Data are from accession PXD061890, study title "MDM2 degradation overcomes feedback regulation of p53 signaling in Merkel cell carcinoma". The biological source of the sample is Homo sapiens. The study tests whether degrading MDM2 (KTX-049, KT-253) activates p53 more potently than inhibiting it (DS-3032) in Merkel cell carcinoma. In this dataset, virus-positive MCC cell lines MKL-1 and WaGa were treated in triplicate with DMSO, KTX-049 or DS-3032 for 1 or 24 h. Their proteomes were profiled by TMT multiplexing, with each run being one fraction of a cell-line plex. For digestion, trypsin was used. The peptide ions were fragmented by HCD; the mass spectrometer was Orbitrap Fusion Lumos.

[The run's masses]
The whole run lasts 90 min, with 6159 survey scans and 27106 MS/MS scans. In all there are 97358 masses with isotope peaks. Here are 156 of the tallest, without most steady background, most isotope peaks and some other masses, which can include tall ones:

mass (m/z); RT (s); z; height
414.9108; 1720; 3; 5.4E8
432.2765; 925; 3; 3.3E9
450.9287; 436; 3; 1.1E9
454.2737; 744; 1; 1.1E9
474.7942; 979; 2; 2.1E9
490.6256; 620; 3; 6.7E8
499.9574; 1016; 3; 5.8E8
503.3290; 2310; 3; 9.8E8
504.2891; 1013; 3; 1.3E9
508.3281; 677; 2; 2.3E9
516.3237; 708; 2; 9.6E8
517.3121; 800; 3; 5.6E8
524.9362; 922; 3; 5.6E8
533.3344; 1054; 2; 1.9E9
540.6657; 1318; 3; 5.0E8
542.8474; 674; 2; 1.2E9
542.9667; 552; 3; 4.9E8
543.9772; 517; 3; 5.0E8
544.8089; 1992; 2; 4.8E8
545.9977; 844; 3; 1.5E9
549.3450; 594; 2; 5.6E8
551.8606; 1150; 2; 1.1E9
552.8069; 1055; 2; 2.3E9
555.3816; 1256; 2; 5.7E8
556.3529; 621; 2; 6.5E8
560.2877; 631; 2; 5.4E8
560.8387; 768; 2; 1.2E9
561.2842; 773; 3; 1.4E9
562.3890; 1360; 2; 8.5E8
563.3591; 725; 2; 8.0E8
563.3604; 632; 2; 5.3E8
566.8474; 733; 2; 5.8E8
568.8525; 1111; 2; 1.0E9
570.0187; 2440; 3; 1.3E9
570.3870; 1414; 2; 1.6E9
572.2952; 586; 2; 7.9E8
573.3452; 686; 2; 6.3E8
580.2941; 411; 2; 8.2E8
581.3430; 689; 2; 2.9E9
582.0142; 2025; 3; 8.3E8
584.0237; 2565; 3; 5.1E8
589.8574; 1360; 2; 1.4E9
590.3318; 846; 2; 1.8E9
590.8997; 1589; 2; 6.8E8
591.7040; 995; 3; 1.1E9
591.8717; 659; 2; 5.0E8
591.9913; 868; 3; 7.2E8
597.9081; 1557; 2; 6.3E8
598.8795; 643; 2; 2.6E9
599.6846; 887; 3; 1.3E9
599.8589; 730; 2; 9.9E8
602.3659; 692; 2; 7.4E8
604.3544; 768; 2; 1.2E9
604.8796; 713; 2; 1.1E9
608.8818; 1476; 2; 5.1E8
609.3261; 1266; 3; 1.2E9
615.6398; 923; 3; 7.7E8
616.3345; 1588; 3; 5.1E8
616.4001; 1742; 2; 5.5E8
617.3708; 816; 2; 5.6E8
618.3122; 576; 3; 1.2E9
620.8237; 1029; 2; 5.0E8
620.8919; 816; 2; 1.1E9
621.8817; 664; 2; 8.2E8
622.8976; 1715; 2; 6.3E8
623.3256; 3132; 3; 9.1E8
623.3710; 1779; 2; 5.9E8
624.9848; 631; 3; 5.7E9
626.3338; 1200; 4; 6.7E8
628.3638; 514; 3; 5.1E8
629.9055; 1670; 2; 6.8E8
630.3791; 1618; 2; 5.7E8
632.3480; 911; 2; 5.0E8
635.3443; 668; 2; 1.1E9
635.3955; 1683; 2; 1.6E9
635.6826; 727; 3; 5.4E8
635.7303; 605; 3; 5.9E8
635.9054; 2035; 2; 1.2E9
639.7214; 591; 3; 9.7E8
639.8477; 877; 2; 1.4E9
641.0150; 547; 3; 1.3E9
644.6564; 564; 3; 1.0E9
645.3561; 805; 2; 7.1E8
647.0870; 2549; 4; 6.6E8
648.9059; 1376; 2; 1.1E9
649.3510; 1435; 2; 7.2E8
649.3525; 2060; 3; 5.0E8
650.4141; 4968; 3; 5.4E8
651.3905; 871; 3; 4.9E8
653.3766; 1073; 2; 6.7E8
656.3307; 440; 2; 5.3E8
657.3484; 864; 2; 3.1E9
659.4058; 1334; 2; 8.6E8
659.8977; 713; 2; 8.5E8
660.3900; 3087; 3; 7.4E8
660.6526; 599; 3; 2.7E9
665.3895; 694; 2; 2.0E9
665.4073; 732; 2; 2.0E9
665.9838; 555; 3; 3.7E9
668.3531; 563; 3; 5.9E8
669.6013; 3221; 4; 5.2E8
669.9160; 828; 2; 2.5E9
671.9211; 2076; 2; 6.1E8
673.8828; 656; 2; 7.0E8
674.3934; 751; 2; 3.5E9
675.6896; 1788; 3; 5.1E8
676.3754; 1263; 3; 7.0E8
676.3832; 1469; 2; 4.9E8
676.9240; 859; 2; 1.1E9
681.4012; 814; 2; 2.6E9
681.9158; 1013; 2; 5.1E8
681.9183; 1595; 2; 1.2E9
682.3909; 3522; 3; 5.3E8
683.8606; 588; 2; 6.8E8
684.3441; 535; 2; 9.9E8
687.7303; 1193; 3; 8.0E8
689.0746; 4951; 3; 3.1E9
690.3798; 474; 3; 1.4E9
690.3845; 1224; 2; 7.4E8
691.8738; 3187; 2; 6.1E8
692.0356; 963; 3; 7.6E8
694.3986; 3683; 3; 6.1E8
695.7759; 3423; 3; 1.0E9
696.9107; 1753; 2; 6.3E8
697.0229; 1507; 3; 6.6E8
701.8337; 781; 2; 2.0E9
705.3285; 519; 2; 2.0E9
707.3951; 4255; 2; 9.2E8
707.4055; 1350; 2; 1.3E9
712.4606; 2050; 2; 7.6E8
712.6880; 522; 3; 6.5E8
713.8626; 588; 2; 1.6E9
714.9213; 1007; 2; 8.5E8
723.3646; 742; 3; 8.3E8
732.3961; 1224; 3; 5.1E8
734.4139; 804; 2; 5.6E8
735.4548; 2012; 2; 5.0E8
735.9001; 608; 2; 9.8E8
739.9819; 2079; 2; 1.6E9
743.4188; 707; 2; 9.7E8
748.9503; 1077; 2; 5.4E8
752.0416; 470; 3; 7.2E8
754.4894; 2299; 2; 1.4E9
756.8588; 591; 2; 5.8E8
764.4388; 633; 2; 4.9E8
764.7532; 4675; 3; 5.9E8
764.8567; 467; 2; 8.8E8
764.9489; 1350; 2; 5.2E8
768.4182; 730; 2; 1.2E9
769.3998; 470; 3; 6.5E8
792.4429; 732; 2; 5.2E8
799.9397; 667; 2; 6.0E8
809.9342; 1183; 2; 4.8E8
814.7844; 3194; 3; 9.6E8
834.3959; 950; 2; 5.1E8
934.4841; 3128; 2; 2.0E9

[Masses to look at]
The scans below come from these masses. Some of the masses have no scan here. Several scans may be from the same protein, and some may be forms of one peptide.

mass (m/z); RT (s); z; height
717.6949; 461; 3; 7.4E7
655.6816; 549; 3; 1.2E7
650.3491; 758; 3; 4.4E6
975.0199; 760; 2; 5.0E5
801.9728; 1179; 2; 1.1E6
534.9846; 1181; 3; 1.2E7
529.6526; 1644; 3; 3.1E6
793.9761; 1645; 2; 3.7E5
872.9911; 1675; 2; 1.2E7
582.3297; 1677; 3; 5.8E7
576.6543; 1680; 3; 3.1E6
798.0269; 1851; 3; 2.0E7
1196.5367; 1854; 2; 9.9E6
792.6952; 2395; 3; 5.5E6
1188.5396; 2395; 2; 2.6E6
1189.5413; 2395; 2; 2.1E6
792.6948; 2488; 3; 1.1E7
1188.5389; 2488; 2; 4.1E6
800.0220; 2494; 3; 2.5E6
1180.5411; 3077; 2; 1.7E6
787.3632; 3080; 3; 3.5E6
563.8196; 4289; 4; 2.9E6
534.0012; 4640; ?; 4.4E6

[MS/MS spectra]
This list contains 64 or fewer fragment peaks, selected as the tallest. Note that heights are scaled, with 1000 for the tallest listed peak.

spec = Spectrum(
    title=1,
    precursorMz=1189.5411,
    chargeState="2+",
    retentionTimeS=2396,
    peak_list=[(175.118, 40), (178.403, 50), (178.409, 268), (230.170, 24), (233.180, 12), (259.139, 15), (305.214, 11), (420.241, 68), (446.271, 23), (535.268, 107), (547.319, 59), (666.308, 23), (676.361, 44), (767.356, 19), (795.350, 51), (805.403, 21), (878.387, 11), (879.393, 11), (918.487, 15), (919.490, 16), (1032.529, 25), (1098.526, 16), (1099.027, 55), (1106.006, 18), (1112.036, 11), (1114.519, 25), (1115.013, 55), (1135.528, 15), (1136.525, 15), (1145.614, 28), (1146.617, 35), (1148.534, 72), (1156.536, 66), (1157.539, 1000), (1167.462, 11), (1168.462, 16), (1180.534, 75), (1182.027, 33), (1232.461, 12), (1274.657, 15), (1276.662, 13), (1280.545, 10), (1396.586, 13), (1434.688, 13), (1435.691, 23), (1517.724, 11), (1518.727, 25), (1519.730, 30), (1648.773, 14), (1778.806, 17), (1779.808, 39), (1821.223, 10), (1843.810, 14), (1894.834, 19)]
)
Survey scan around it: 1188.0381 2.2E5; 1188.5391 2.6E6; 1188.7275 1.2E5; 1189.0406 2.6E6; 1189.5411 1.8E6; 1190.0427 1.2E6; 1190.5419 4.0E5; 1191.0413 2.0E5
Matches: {"[+304.2071]-DDMEM[+15.9949]C[+57.0215]ELNLEETGLTR picked at isotope +2": "secure, 99%"}
From: Unconventional myosin-VI (MYO6, Q9UM54)
Annotated peaks:
  535.27 b2+
  420.24 b1+
  1156.54 parent-CH4SO++
  547.32 y5+
  795.35 b4+
  676.36 y6+
  175.12 y1+
  1146.62 y10+ M+1
  1519.73 y13-CH4SO+ M+2
  1145.61 y10+
  1518.73 y13-CH4SO+ M+1
  1032.53 y9+
  1435.69 y12+ M+1
  446.27 y4+
  666.31 b3+
  805.40 y7+
  767.36 a4+
  1168.46 b7-CH4SO+ M+1
  919.49 y8+ M+1
  259.14 y2-NH3+
  918.49 y8+
  1274.66 y11+
  1434.69 y12+
  1517.72 y13-CH4SO+
  305.21 intact tag
  879.39 b5-CH4SO+ M+1
  878.39 b5-CH4SO+
  1167.46 b7-CH4SO+
  1280.55 b8-CH4SO+

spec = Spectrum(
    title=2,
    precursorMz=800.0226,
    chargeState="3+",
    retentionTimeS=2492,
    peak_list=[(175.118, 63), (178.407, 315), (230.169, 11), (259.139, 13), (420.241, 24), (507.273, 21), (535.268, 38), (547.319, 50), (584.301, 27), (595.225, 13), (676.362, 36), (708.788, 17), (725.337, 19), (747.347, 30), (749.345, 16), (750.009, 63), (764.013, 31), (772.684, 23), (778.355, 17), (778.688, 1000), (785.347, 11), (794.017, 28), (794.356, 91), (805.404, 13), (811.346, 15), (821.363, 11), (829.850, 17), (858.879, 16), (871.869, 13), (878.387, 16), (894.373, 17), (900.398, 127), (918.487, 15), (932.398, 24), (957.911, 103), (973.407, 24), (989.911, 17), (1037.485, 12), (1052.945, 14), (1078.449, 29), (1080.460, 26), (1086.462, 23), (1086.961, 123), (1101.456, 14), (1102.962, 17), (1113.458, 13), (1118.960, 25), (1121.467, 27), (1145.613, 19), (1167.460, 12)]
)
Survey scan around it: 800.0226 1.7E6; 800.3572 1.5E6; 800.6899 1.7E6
Matches: {"[+304.2071]-DDM[+15.9949]EMC[+57.0215]ELNLEETGLTR with a sodium ion in place of a proton (+21.982 Da); the site is not settled": "probable, 90%"}
From: Unconventional myosin-VI (MYO6, Q9UM54)
Annotated peaks:
  778.69 parent-CH4SO+++
  900.40 y15-CH4SO++
  957.91 y16-CH4SO++
  794.36 y13++
  175.12 y1+
  547.32 y5+
  535.27 b2+
  676.36 y6+
  747.35 b4-CH4SO+
  794.02 parent-H2O+++
  932.40 y15++
  420.24 b1+
  507.27 a2+
  1145.61 y10+
  989.91 y16++
  858.88 y14++
  878.39 b5-CH4SO+
  811.35 b4+
  918.49 y8+
  259.14 y2-NH3+
  805.40 y7+
  785.35 y13-H2O++

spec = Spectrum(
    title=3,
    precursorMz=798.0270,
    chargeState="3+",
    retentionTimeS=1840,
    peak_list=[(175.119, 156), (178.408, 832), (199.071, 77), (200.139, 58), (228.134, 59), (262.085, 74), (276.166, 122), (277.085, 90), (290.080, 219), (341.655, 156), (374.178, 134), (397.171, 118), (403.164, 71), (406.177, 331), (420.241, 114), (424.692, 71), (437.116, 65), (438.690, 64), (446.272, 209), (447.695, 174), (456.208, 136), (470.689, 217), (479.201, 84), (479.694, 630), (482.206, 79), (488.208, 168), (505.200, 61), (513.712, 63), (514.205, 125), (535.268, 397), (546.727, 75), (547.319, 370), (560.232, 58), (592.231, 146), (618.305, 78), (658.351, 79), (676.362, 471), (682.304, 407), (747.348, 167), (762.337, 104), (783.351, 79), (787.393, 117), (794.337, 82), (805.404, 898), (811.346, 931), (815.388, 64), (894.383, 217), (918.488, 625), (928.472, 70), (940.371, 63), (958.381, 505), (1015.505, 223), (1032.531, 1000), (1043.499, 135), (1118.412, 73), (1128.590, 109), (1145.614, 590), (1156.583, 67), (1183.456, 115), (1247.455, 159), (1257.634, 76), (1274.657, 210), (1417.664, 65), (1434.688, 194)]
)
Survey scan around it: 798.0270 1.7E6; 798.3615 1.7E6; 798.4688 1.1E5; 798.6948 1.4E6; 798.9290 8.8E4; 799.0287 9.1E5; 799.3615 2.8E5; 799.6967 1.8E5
Compared with scan 2, the neutral mass is about 5.99 Da lighter. Shared peaks include that scan's b2+, b4+, y1+, y5+, y6+, y7+, y8+ and y10+.
Matches: {"[+304.2071]-DDM[+15.9949]EM[+15.9949]C[+57.0215]ELNLEETGLTR": "secure, 99%"}
From: Unconventional myosin-VI (MYO6, Q9UM54)
Annotated peaks:
  1032.53 y9+
  811.35 b4+
  805.40 y7+
  918.49 y8+
  1145.61 y10+
  958.38 b5+
  676.36 y6+
  682.30 b3+
  535.27 b2+
  547.32 y5+
  1015.51 y9-NH3+
  290.08 int. C[+57.0215]E
  894.38 b5-CH4SO+
  1274.66 y11+
  446.27 y4+
  1434.69 y12+
  747.35 b4-CH4SO+
  1247.46 b7+
  175.12 y1+
  276.17 y2+
  787.39 y7-H2O+
  1183.46 b7-CH4SO+
  420.24 b1+
  1128.59 y10-NH3+
  277.09 int. M[+15.9949]E
  658.35 y6-H2O+
  783.35 a4+
  618.31 b3-CH4SO+
  1257.63 y11-NH3+
  262.09 int. C[+57.0215]E-CO
  1118.41 b6+
  403.16 int. C[+57.0215]EL
  437.12 int. EM[+15.9949]C[+57.0215]
  1417.66 y12-NH3+
  940.37 b5-H2O+
  228.13 int. LN
  200.14 int. LN-CO

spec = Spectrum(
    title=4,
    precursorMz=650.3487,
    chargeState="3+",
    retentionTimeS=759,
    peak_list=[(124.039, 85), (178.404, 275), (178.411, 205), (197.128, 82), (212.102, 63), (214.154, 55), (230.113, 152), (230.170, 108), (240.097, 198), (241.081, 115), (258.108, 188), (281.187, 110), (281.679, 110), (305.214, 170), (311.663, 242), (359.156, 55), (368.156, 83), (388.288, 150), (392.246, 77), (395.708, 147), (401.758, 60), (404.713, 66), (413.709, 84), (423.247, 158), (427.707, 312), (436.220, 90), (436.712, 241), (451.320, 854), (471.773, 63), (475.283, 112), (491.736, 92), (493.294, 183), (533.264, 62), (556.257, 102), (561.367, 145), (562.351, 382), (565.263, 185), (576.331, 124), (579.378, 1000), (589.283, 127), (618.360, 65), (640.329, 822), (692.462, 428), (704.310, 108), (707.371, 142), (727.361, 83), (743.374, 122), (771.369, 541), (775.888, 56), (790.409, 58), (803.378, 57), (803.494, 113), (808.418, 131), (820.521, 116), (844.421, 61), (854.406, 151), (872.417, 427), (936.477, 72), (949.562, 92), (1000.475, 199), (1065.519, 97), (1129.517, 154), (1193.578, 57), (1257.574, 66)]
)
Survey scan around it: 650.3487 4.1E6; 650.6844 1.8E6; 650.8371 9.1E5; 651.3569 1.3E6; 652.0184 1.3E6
Matches: {"[+304.2071]-STM[+15.9949]MTQEQIQK[+304.2071]": "secure, 98%"}
From: Unconventional myosin-VI (MYO6, Q9UM54)
Annotated peaks:
  579.38 y2+
  451.32 y1+
  640.33 b3+
  771.37 b4+
  692.46 y3+
  872.42 b5+
  562.35 y2-NH3+
  1000.48 b6+
  240.10 int. QE-H2O
  258.11 int. QE
  493.29 b2+
  305.21 intact tag
  1129.52 b7+
  230.11 int. TQ
  854.41 b5-H2O+
  561.37 y2-H2O+
  707.37 b4-CH4SO+
  808.42 b5-CH4SO+
  576.33 b3-CH4SO+
  743.37 a4+
  820.52 y4+
  803.49 y4-NH3+
  475.28 y5++
  281.68 y2-NH3++
  1065.52 b7-CH4SO+
  949.56 y5+
  392.25 b1+
  936.48 b6-CH4SO+
  1257.57 b8+
  212.10 int. TQ-H2O
  844.42 a5+
  1193.58 b8-CH4SO+
  359.16 int. TQE

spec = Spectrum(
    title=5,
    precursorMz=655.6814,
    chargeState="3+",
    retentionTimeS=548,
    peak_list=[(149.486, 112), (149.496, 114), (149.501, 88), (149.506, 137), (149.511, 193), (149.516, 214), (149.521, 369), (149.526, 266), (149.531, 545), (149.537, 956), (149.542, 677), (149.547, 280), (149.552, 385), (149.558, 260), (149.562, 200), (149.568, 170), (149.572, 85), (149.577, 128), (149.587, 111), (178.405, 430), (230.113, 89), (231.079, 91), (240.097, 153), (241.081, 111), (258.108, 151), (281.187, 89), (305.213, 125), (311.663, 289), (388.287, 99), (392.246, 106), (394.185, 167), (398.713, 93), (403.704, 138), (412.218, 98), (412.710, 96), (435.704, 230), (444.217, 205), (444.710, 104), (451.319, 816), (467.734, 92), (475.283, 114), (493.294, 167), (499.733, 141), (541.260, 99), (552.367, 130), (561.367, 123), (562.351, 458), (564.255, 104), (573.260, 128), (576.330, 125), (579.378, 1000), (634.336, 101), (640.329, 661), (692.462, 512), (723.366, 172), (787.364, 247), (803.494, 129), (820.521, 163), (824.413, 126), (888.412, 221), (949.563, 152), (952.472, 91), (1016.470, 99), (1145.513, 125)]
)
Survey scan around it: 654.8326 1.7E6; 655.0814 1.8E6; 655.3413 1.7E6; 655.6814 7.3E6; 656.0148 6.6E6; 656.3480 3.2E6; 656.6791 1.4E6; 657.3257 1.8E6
Compared with scan 4, the neutral mass is about 16.00 Da heavier. Recurring here: scan 4's b2+, b3+, y1+, y2+, y3+, y4+, y5+ and y5++. Moved by the same mass: scan 4's b4+ to 787.36, b5+ to 888.41, b6+ to 1016.47, b7+ to 1145.51.
Matches: {"[+304.2071]-STM[+15.9949]M[+15.9949]TQEQIQK[+304.2071]": "secure, 99%"}
From: Unconventional myosin-VI (MYO6, Q9UM54)
Annotated peaks:
  579.38 y2+
  451.32 y1+
  640.33 b3+
  692.46 y3+
  562.35 y2-NH3+
  787.36 b4+
  888.41 b5+
  723.37 b4-CH4SO+
  493.29 b2+
  820.52 y4+
  949.56 y5+
  803.49 y4-NH3+
  824.41 b5-CH4SO+
  1145.51 b7+
  305.21 intact tag
  576.33 b3-CH4SO+
  561.37 y2-H2O+
  475.28 y5++
  392.25 b1+
  1016.47 b6+
  952.47 b6-CH4SO+

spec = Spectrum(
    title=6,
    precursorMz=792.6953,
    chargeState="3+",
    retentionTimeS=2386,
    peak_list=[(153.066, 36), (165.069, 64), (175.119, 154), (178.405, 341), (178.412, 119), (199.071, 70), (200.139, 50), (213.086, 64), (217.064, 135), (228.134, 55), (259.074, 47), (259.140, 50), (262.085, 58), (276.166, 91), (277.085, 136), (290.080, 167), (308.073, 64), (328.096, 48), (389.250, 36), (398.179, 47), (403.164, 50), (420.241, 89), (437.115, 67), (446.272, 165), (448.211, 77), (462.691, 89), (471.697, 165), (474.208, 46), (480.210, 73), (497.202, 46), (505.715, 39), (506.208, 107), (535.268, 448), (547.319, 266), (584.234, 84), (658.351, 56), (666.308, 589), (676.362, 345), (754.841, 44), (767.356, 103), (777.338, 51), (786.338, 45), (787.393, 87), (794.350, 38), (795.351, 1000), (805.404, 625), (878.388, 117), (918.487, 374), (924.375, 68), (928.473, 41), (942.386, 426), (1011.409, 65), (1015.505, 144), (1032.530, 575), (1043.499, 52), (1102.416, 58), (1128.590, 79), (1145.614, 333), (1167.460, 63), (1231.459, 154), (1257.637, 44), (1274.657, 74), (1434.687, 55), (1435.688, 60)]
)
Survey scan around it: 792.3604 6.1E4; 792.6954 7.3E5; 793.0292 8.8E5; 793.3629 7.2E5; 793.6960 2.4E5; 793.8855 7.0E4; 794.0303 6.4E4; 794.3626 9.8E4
Against scan 3, this peptide measures about 16.00 Da lighter. Shared peaks include scan 3's y5+, y6+, y7+, y8+, y9+, y10+, y11+ and y12+. Moved by the same mass: scan 3's b3+ to 666.31, b4+ to 795.35, b5+ to 942.39, b6+ to 1102.42, b7+ to 1231.46.
Matches: {"[+304.2071]-DDMEM[+15.9949]C[+57.0215]ELNLEETGLTR": "secure, 99%"}
From: Unconventional myosin-VI (MYO6, Q9UM54)
Annotated peaks:
  795.35 b4+
  805.40 y7+
  666.31 b3+
  1032.53 y9+
  535.27 b2+
  942.39 b5+
  918.49 y8+
  676.36 y6+
  1145.61 y10+
  547.32 y5+
  290.08 int. C[+57.0215]E
  446.27 y4+
  175.12 y1+
  1231.46 b7+
  1015.51 y9-NH3+
  277.09 int. EM[+15.9949]
  878.39 b5-CH4SO+
  767.36 a4+
  276.17 y2+
  420.24 b1+
  787.39 y7-H2O+
  1128.59 y10-NH3+
  1274.66 y11+
  924.38 b5-H2O+
  437.12 int. EM[+15.9949]C[+57.0215]
  308.07 int. M[+15.9949]C[+57.0215]
  1167.46 b7-CH4SO+
  1435.69 y12+ M+1
  1102.42 b6+
  262.09 int. C[+57.0215]E-CO
  658.35 y6-H2O+
  1434.69 y12+
  228.13 int. LN
  777.34 b4-H2O+
  259.14 y2-NH3+
  403.16 int. C[+57.0215]EL
  200.14 int. LN-CO
  259.07 int. EM[+15.9949]-H2O
  1257.64 y11-NH3+
  389.25 y3+

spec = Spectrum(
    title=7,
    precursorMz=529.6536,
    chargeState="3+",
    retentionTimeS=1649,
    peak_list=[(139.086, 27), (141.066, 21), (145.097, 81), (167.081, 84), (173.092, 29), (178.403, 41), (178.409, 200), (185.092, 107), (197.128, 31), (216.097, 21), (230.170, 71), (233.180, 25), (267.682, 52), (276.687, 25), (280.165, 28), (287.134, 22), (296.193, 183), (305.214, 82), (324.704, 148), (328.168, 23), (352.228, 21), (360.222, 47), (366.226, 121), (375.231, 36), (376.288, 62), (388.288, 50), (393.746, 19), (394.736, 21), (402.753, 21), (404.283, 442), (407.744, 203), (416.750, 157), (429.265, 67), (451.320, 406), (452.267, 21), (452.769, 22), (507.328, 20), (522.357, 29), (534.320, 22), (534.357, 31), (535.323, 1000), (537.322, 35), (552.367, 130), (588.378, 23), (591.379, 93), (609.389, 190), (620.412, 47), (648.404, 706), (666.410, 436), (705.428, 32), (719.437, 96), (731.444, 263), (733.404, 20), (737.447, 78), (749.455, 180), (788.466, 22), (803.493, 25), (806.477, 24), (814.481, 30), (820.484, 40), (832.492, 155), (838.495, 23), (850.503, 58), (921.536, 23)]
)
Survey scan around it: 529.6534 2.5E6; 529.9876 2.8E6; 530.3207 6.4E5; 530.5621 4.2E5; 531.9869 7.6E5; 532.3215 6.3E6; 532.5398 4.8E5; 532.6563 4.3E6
Matches: {"[+304.2071]-VMLTTAGGTK[+304.2071]": "secure, 99%"}
From: Unconventional myosin-VI (MYO6, Q9UM54)
Annotated peaks:
  535.32 b2+
  648.40 b3+
  404.28 b1+
  666.41 y4+
  451.32 y1+
  731.44 b4-H2O+
  609.39 y3+
  296.19 y3-H2O++
  749.46 b4+
  832.49 b5-H2O+
  324.70 y4-H2O++
  552.37 y2+
  719.44 y5-H2O+
  591.38 y3-H2O+
  305.21 intact tag
  145.10 int. TA-CO
  737.45 y5+
  376.29 a1+
  850.50 b5+
  267.68 y2-H2O++
  360.22 y5-H2O++
  620.41 a3+
  820.48 y6-H2O+
  534.36 y2-H2O+
  173.09 int. TA
  276.69 y2++
  838.50 y6+
  921.54 b6+
  287.13 int. TAGG
  216.10 int. GGT
  507.33 a2+

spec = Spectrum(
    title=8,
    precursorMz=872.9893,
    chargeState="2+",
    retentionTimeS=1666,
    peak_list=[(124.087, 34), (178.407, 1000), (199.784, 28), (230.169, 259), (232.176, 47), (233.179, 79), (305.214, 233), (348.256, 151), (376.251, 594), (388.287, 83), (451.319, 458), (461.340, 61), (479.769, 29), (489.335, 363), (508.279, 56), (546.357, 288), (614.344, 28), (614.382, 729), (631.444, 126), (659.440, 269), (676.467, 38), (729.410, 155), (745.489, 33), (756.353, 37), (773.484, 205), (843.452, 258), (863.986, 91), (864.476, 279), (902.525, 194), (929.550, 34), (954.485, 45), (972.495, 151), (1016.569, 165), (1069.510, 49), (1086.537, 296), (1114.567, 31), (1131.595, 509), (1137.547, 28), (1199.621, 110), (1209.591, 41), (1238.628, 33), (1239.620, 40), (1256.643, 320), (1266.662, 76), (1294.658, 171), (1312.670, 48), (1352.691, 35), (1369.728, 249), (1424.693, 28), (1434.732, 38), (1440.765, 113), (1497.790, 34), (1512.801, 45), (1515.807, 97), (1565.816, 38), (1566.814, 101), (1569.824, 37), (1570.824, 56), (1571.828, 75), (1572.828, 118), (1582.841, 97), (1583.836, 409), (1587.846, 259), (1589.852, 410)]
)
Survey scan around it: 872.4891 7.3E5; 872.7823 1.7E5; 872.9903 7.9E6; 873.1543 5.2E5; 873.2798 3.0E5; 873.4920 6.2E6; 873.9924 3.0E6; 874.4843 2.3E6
Matches: {"[+304.2071]-ALGLNENDYK[+304.2071]": "secure, 99%"}
From: Unconventional myosin-VI (MYO6, Q9UM54)
Annotated peaks:
  614.38 y2+
  376.25 b1+
  1131.60 b8+
  451.32 y1+
  489.34 b2+
  1256.64 y8+
  1086.54 y6+
  546.36 b3+
  864.48 parent-NH3++
  659.44 b4+
  843.45 y4+
  1369.73 y9+
  305.21 intact tag
  773.48 b5+
  902.53 b6+
  1294.66 b9+
  1016.57 b7+
  729.41 y3+
  972.50 y5+
  348.26 a1+
  631.44 a4+
  1199.62 y7+
  863.99 parent-H2O++
  1266.66 a9+
  461.34 a2+
  1069.51 y6-NH3+
  954.49 y5-H2O+
  1239.62 y8-NH3+
  1352.69 y9-NH3+
  1238.63 y8-H2O+
  745.49 a5+
  1114.57 b8-NH3+

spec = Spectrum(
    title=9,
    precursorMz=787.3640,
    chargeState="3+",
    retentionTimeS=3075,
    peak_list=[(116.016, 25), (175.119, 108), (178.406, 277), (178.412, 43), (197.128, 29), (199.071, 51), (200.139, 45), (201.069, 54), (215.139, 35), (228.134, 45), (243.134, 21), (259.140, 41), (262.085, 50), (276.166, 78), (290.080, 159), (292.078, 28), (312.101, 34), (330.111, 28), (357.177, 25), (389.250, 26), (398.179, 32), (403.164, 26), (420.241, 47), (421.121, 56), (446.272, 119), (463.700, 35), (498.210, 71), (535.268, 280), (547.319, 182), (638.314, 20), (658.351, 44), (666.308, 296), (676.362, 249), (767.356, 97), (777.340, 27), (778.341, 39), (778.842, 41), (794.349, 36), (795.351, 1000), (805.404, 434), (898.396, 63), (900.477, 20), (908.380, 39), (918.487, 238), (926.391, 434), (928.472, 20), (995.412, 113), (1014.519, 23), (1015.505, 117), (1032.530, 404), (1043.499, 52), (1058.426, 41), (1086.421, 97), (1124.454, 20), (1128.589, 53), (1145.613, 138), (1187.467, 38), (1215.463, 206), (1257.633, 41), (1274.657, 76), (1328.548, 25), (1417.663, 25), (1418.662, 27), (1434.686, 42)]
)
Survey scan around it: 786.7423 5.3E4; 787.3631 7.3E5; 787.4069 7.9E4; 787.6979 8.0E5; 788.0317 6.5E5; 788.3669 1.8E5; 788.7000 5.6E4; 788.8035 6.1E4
Against scan 6, the neutral mass is about 15.99 Da lighter. Shared peaks include scan 6's y5+, y6+, y7+, y8+, y9+, y10+, y11+ and y12+. Shifted by that mass: scan 6's b5+ to 926.39, b6+ to 1086.42, b7+ to 1215.46.
Matches: {"[+304.2071]-DDMEMC[+57.0215]ELNLEETGLTR": "secure, 99%"}
From: Unconventional myosin-VI (MYO6, Q9UM54)
Annotated peaks:
  795.35 b4+
  805.40 y7+
  926.39 b5+
  1032.53 y9+
  666.31 b3+
  535.27 b2+
  676.36 y6+
  918.49 y8+
  1215.46 b7+
  547.32 y5+
  290.08 int. C[+57.0215]E
  1145.61 y10+
  446.27 y4+
  1015.51 y9-NH3+
  175.12 y1+
  1086.42 b6+
  767.36 a4+
  276.17 y2+
  1274.66 y11+
  898.40 a5+
  421.12 int. EMC[+57.0215]
  1128.59 y10-NH3+
  262.09 int. C[+57.0215]E-CO
  420.24 b1+
  228.13 int. LN
  200.14 int. LN-CO
  658.35 y6-H2O+
  1434.69 y12+
  259.14 y2-NH3+
  1257.63 y11-NH3+
  1058.43 a6+
  908.38 b5-H2O+
  1187.47 a7+
  215.14 int. LT
  197.13 int. LT-H2O
  292.08 int. MC[+57.0215]
  1418.66 y12-NH3+ M+1
  777.34 b4-H2O+
  403.16 int. C[+57.0215]EL
  389.25 y3+
  1417.66 y12-NH3+
  1328.55 b8+
  357.18 int. ELN
  1014.52 y9-H2O+
  243.13 int. EL
  900.48 y8-H2O+
  638.31 a3+

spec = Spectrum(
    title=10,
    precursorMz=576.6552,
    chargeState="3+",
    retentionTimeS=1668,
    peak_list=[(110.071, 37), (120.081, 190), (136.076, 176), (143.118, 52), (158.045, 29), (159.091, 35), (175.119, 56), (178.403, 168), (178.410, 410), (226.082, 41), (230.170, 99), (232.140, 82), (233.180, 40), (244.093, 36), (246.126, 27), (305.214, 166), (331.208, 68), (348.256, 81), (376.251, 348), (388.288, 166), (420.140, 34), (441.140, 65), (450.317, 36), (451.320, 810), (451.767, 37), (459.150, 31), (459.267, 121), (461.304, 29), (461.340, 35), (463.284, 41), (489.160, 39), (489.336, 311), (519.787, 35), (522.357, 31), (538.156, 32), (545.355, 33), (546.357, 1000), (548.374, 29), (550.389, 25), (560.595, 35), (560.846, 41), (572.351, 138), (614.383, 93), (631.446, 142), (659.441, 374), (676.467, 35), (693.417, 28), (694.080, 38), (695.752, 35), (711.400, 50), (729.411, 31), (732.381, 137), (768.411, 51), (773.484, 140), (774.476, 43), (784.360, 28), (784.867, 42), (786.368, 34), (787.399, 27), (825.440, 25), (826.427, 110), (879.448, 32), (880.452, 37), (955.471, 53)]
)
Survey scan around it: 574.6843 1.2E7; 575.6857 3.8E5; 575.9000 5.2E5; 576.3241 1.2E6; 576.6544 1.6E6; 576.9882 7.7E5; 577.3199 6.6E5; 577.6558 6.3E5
Compared with scan 8, the neutral mass is about 17.02 Da lighter. Shared peaks include that scan's b1+, b2+, b3+, b4+, b5+, y1+, y2+ and y3+. Shifted by that mass: scan 8's y4+ to 826.43, y5+ to 955.47.
Matches: {"[+304.2071]-ALGLNEN[-17.0265]DYK[+304.2071]": "favoured, 75%"}
From: Unconventional myosin-VI (MYO6, Q9UM54), if the peptide is right
Annotated peaks:
  546.36 b3+
  451.32 y1+
  659.44 b4+
  376.25 b1+
  489.34 b2+
  136.08 Imm-Y
  305.21 intact tag
  631.45 a4+
  773.48 b5+
  826.43 y4+
  614.38 y2+
  348.26 a1+
  955.47 y5+
  711.40 y3-H2O+
  226.08 int. NE-H2O
  244.09 int. NE
  461.34 a2+
  729.41 y3+

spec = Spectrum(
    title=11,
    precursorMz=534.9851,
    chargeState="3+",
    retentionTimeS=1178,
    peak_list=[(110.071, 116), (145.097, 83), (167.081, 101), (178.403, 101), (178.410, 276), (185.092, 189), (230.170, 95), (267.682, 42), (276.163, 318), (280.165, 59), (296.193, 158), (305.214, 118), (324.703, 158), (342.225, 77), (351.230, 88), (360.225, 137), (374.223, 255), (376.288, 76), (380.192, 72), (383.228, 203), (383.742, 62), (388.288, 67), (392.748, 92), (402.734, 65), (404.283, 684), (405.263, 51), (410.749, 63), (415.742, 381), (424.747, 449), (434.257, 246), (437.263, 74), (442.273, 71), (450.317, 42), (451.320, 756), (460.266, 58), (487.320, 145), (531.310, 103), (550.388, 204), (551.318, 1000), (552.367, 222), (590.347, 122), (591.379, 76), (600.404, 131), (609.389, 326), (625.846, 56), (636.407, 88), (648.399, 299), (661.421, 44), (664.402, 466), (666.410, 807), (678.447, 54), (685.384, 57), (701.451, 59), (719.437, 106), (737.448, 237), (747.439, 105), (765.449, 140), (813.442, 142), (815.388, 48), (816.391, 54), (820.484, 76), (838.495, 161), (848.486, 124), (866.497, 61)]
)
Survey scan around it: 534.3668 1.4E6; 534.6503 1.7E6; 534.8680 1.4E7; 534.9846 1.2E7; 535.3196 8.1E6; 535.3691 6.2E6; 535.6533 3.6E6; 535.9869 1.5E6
Against scan 7, the neutral mass is about 15.99 Da heavier. Recurring here: scan 7's b1+, y1+, y2+, y3+, y4+, y5+ and y6+. Moved by the same mass: that scan's b2+ to 551.32, b3+ to 664.40, b4+ to 765.45, b5+ to 866.50.
Matches: {"[+304.2071]-VM[+15.9949]LTTAGGTK[+304.2071]": "secure, 99%"}
From: Unconventional myosin-VI (MYO6, Q9UM54)
Annotated peaks:
  551.32 b2+
  666.41 y4+
  451.32 y1+
  404.28 b1+
  664.40 b3+
  609.39 y3+
  648.40 y4-H2O+
  737.45 y5+
  552.37 y2+
  838.50 y6+
  324.70 y4-H2O++
  296.19 y3-H2O++
  487.32 b2-CH4SO+
  765.45 b4+
  360.23 y5-H2O++
  600.40 b3-CH4SO+
  848.49 b5-H2O+
  305.21 intact tag
  719.44 y5-H2O+
  747.44 b4-H2O+
  636.41 a3+
  591.38 y3-H2O+
  376.29 a1+
  820.48 y6-H2O+
  410.75 y6-H2O++
  866.50 b5+
  701.45 b4-CH4SO+
  267.68 y2-H2O++

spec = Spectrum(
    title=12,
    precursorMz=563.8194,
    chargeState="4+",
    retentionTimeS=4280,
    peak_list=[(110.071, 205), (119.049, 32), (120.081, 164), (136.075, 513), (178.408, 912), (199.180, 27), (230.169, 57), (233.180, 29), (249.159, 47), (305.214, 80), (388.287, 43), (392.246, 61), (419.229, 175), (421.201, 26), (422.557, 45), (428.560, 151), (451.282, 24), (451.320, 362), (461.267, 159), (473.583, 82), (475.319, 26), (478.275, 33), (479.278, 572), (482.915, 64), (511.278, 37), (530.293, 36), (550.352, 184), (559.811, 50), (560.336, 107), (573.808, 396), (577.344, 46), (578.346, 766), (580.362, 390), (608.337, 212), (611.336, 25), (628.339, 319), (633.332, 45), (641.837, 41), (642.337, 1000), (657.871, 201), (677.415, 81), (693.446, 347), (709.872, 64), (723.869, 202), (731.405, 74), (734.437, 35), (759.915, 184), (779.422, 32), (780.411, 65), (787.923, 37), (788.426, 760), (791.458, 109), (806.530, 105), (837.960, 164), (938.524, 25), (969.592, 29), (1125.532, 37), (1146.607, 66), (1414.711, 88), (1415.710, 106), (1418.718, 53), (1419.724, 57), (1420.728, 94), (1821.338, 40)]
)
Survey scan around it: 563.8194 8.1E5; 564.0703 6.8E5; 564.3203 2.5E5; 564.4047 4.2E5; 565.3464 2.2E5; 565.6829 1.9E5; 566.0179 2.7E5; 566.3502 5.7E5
Matches: no confident match

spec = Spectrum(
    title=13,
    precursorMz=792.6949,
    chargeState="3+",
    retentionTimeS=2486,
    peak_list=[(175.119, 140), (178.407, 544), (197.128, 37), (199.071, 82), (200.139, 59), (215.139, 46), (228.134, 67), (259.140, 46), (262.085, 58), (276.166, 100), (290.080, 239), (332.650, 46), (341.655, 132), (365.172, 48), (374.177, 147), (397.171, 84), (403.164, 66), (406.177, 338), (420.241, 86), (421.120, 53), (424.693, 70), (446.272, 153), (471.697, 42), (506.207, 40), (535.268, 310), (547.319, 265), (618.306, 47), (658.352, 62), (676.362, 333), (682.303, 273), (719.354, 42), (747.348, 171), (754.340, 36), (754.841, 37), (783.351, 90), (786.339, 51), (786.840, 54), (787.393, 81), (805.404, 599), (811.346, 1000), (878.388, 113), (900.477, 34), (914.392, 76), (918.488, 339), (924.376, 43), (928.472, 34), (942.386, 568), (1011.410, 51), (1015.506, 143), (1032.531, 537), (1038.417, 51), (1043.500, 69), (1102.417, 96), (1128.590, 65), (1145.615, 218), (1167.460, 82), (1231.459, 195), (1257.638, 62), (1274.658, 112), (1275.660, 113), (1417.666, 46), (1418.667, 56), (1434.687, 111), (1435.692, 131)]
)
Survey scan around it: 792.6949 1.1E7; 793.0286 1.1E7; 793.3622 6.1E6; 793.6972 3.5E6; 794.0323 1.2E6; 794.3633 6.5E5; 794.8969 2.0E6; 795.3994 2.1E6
Same precursor as scan 6, but 2 min later. A modification may sit on another residue here, which would move the fragments between the two sites. Shared peaks include that scan's y5+, y6+, y7+, y8+, y9+, y10+, y11+ and y12+.
Matches: {"[+304.2071]-DDM[+15.9949]EMC[+57.0215]ELNLEETGLTR": "secure, 99%"}
From: Unconventional myosin-VI (MYO6, Q9UM54)
Annotated peaks:
  811.35 b4+
  805.40 y7+
  942.39 b5+
  1032.53 y9+
  918.49 y8+
  676.36 y6+
  535.27 b2+
  682.30 b3+
  547.32 y5+
  290.08 int. C[+57.0215]E
  1145.62 y10+
  1231.46 b7+
  747.35 b4-CH4SO+
  446.27 y4+
  1015.51 y9-NH3+
  175.12 y1+
  1435.69 y12+ M+1
  1275.66 y11+ M+1
  878.39 b5-CH4SO+
  1274.66 y11+
  1434.69 y12+
  276.17 y2+
  1102.42 b6+
  783.35 a4+
  420.24 b1+
  1167.46 b7-CH4SO+
  787.39 y7-H2O+
  914.39 a5+
  228.13 int. LN
  403.16 int. C[+57.0215]EL
  1128.59 y10-NH3+
  1257.64 y11-NH3+
  658.35 y6-H2O+
  200.14 int. LN-CO
  262.09 int. C[+57.0215]E-CO
  1418.67 y12-NH3+ M+1
  421.12 int. EMC[+57.0215]
  1038.42 b6-CH4SO+
  618.31 b3-CH4SO+
  259.14 y2-NH3+
  1417.67 y12-NH3+
  215.14 int. LT
  924.38 b5-H2O+
  197.13 int. LT-H2O
  900.48 y8-H2O+

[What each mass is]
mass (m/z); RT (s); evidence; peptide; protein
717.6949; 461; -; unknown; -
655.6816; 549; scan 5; [+304.2071]-STM[+15.9949]M[+15.9949]TQEQIQK[+304.2071]; MYO6
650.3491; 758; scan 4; [+304.2071]-STM[+15.9949]MTQEQIQK[+304.2071]; MYO6
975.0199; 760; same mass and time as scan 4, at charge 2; [+304.2071]-STM[+15.9949]MTQEQIQK[+304.2071]; MYO6
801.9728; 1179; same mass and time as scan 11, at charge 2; [+304.2071]-VM[+15.9949]LTTAGGTK[+304.2071]; MYO6
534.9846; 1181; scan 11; [+304.2071]-VM[+15.9949]LTTAGGTK[+304.2071]; MYO6
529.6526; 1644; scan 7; [+304.2071]-VMLTTAGGTK[+304.2071]; MYO6
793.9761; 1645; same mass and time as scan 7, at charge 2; [+304.2071]-VMLTTAGGTK[+304.2071]; MYO6
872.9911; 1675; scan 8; [+304.2071]-ALGLNENDYK[+304.2071]; MYO6
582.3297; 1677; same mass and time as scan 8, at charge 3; [+304.2071]-ALGLNENDYK[+304.2071]; MYO6
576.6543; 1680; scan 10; [+304.2071]-ALGLNEN[-17.0265]DYK[+304.2071] (uncertain); MYO6, if the peptide is right
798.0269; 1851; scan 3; [+304.2071]-DDM[+15.9949]EM[+15.9949]C[+57.0215]ELNLEETGLTR; MYO6
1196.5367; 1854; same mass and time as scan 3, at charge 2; [+304.2071]-DDM[+15.9949]EM[+15.9949]C[+57.0215]ELNLEETGLTR; MYO6
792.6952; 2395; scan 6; [+304.2071]-DDMEM[+15.9949]C[+57.0215]ELNLEETGLTR; MYO6
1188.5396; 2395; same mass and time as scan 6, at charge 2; [+304.2071]-DDMEM[+15.9949]C[+57.0215]ELNLEETGLTR; MYO6
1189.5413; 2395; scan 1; [+304.2071]-DDMEM[+15.9949]C[+57.0215]ELNLEETGLTR picked at isotope +2; MYO6
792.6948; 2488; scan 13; [+304.2071]-DDM[+15.9949]EMC[+57.0215]ELNLEETGLTR; MYO6
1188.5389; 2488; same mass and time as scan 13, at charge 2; [+304.2071]-DDM[+15.9949]EMC[+57.0215]ELNLEETGLTR; MYO6
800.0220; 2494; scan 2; [+304.2071]-DDM[+15.9949]EMC[+57.0215]ELNLEETGLTR with a sodium ion in place of a proton (+21.982 Da); the site is not settled; MYO6
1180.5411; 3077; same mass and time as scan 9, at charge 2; [+304.2071]-DDMEMC[+57.0215]ELNLEETGLTR; MYO6
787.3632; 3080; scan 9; [+304.2071]-DDMEMC[+57.0215]ELNLEETGLTR; MYO6
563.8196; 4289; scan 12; unknown; -
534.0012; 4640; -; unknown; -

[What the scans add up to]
- Scans 1, 2, 3, 4, 5, 6, 7, 8, 9, 11 and 13: 4 peptides of Unconventional myosin-VI (MYO6, Q9UM54). These scans cover residues 394-403, 741-750, 887-897 and 1231-1247 of its 1294 residues. Scan 10 may belong here too.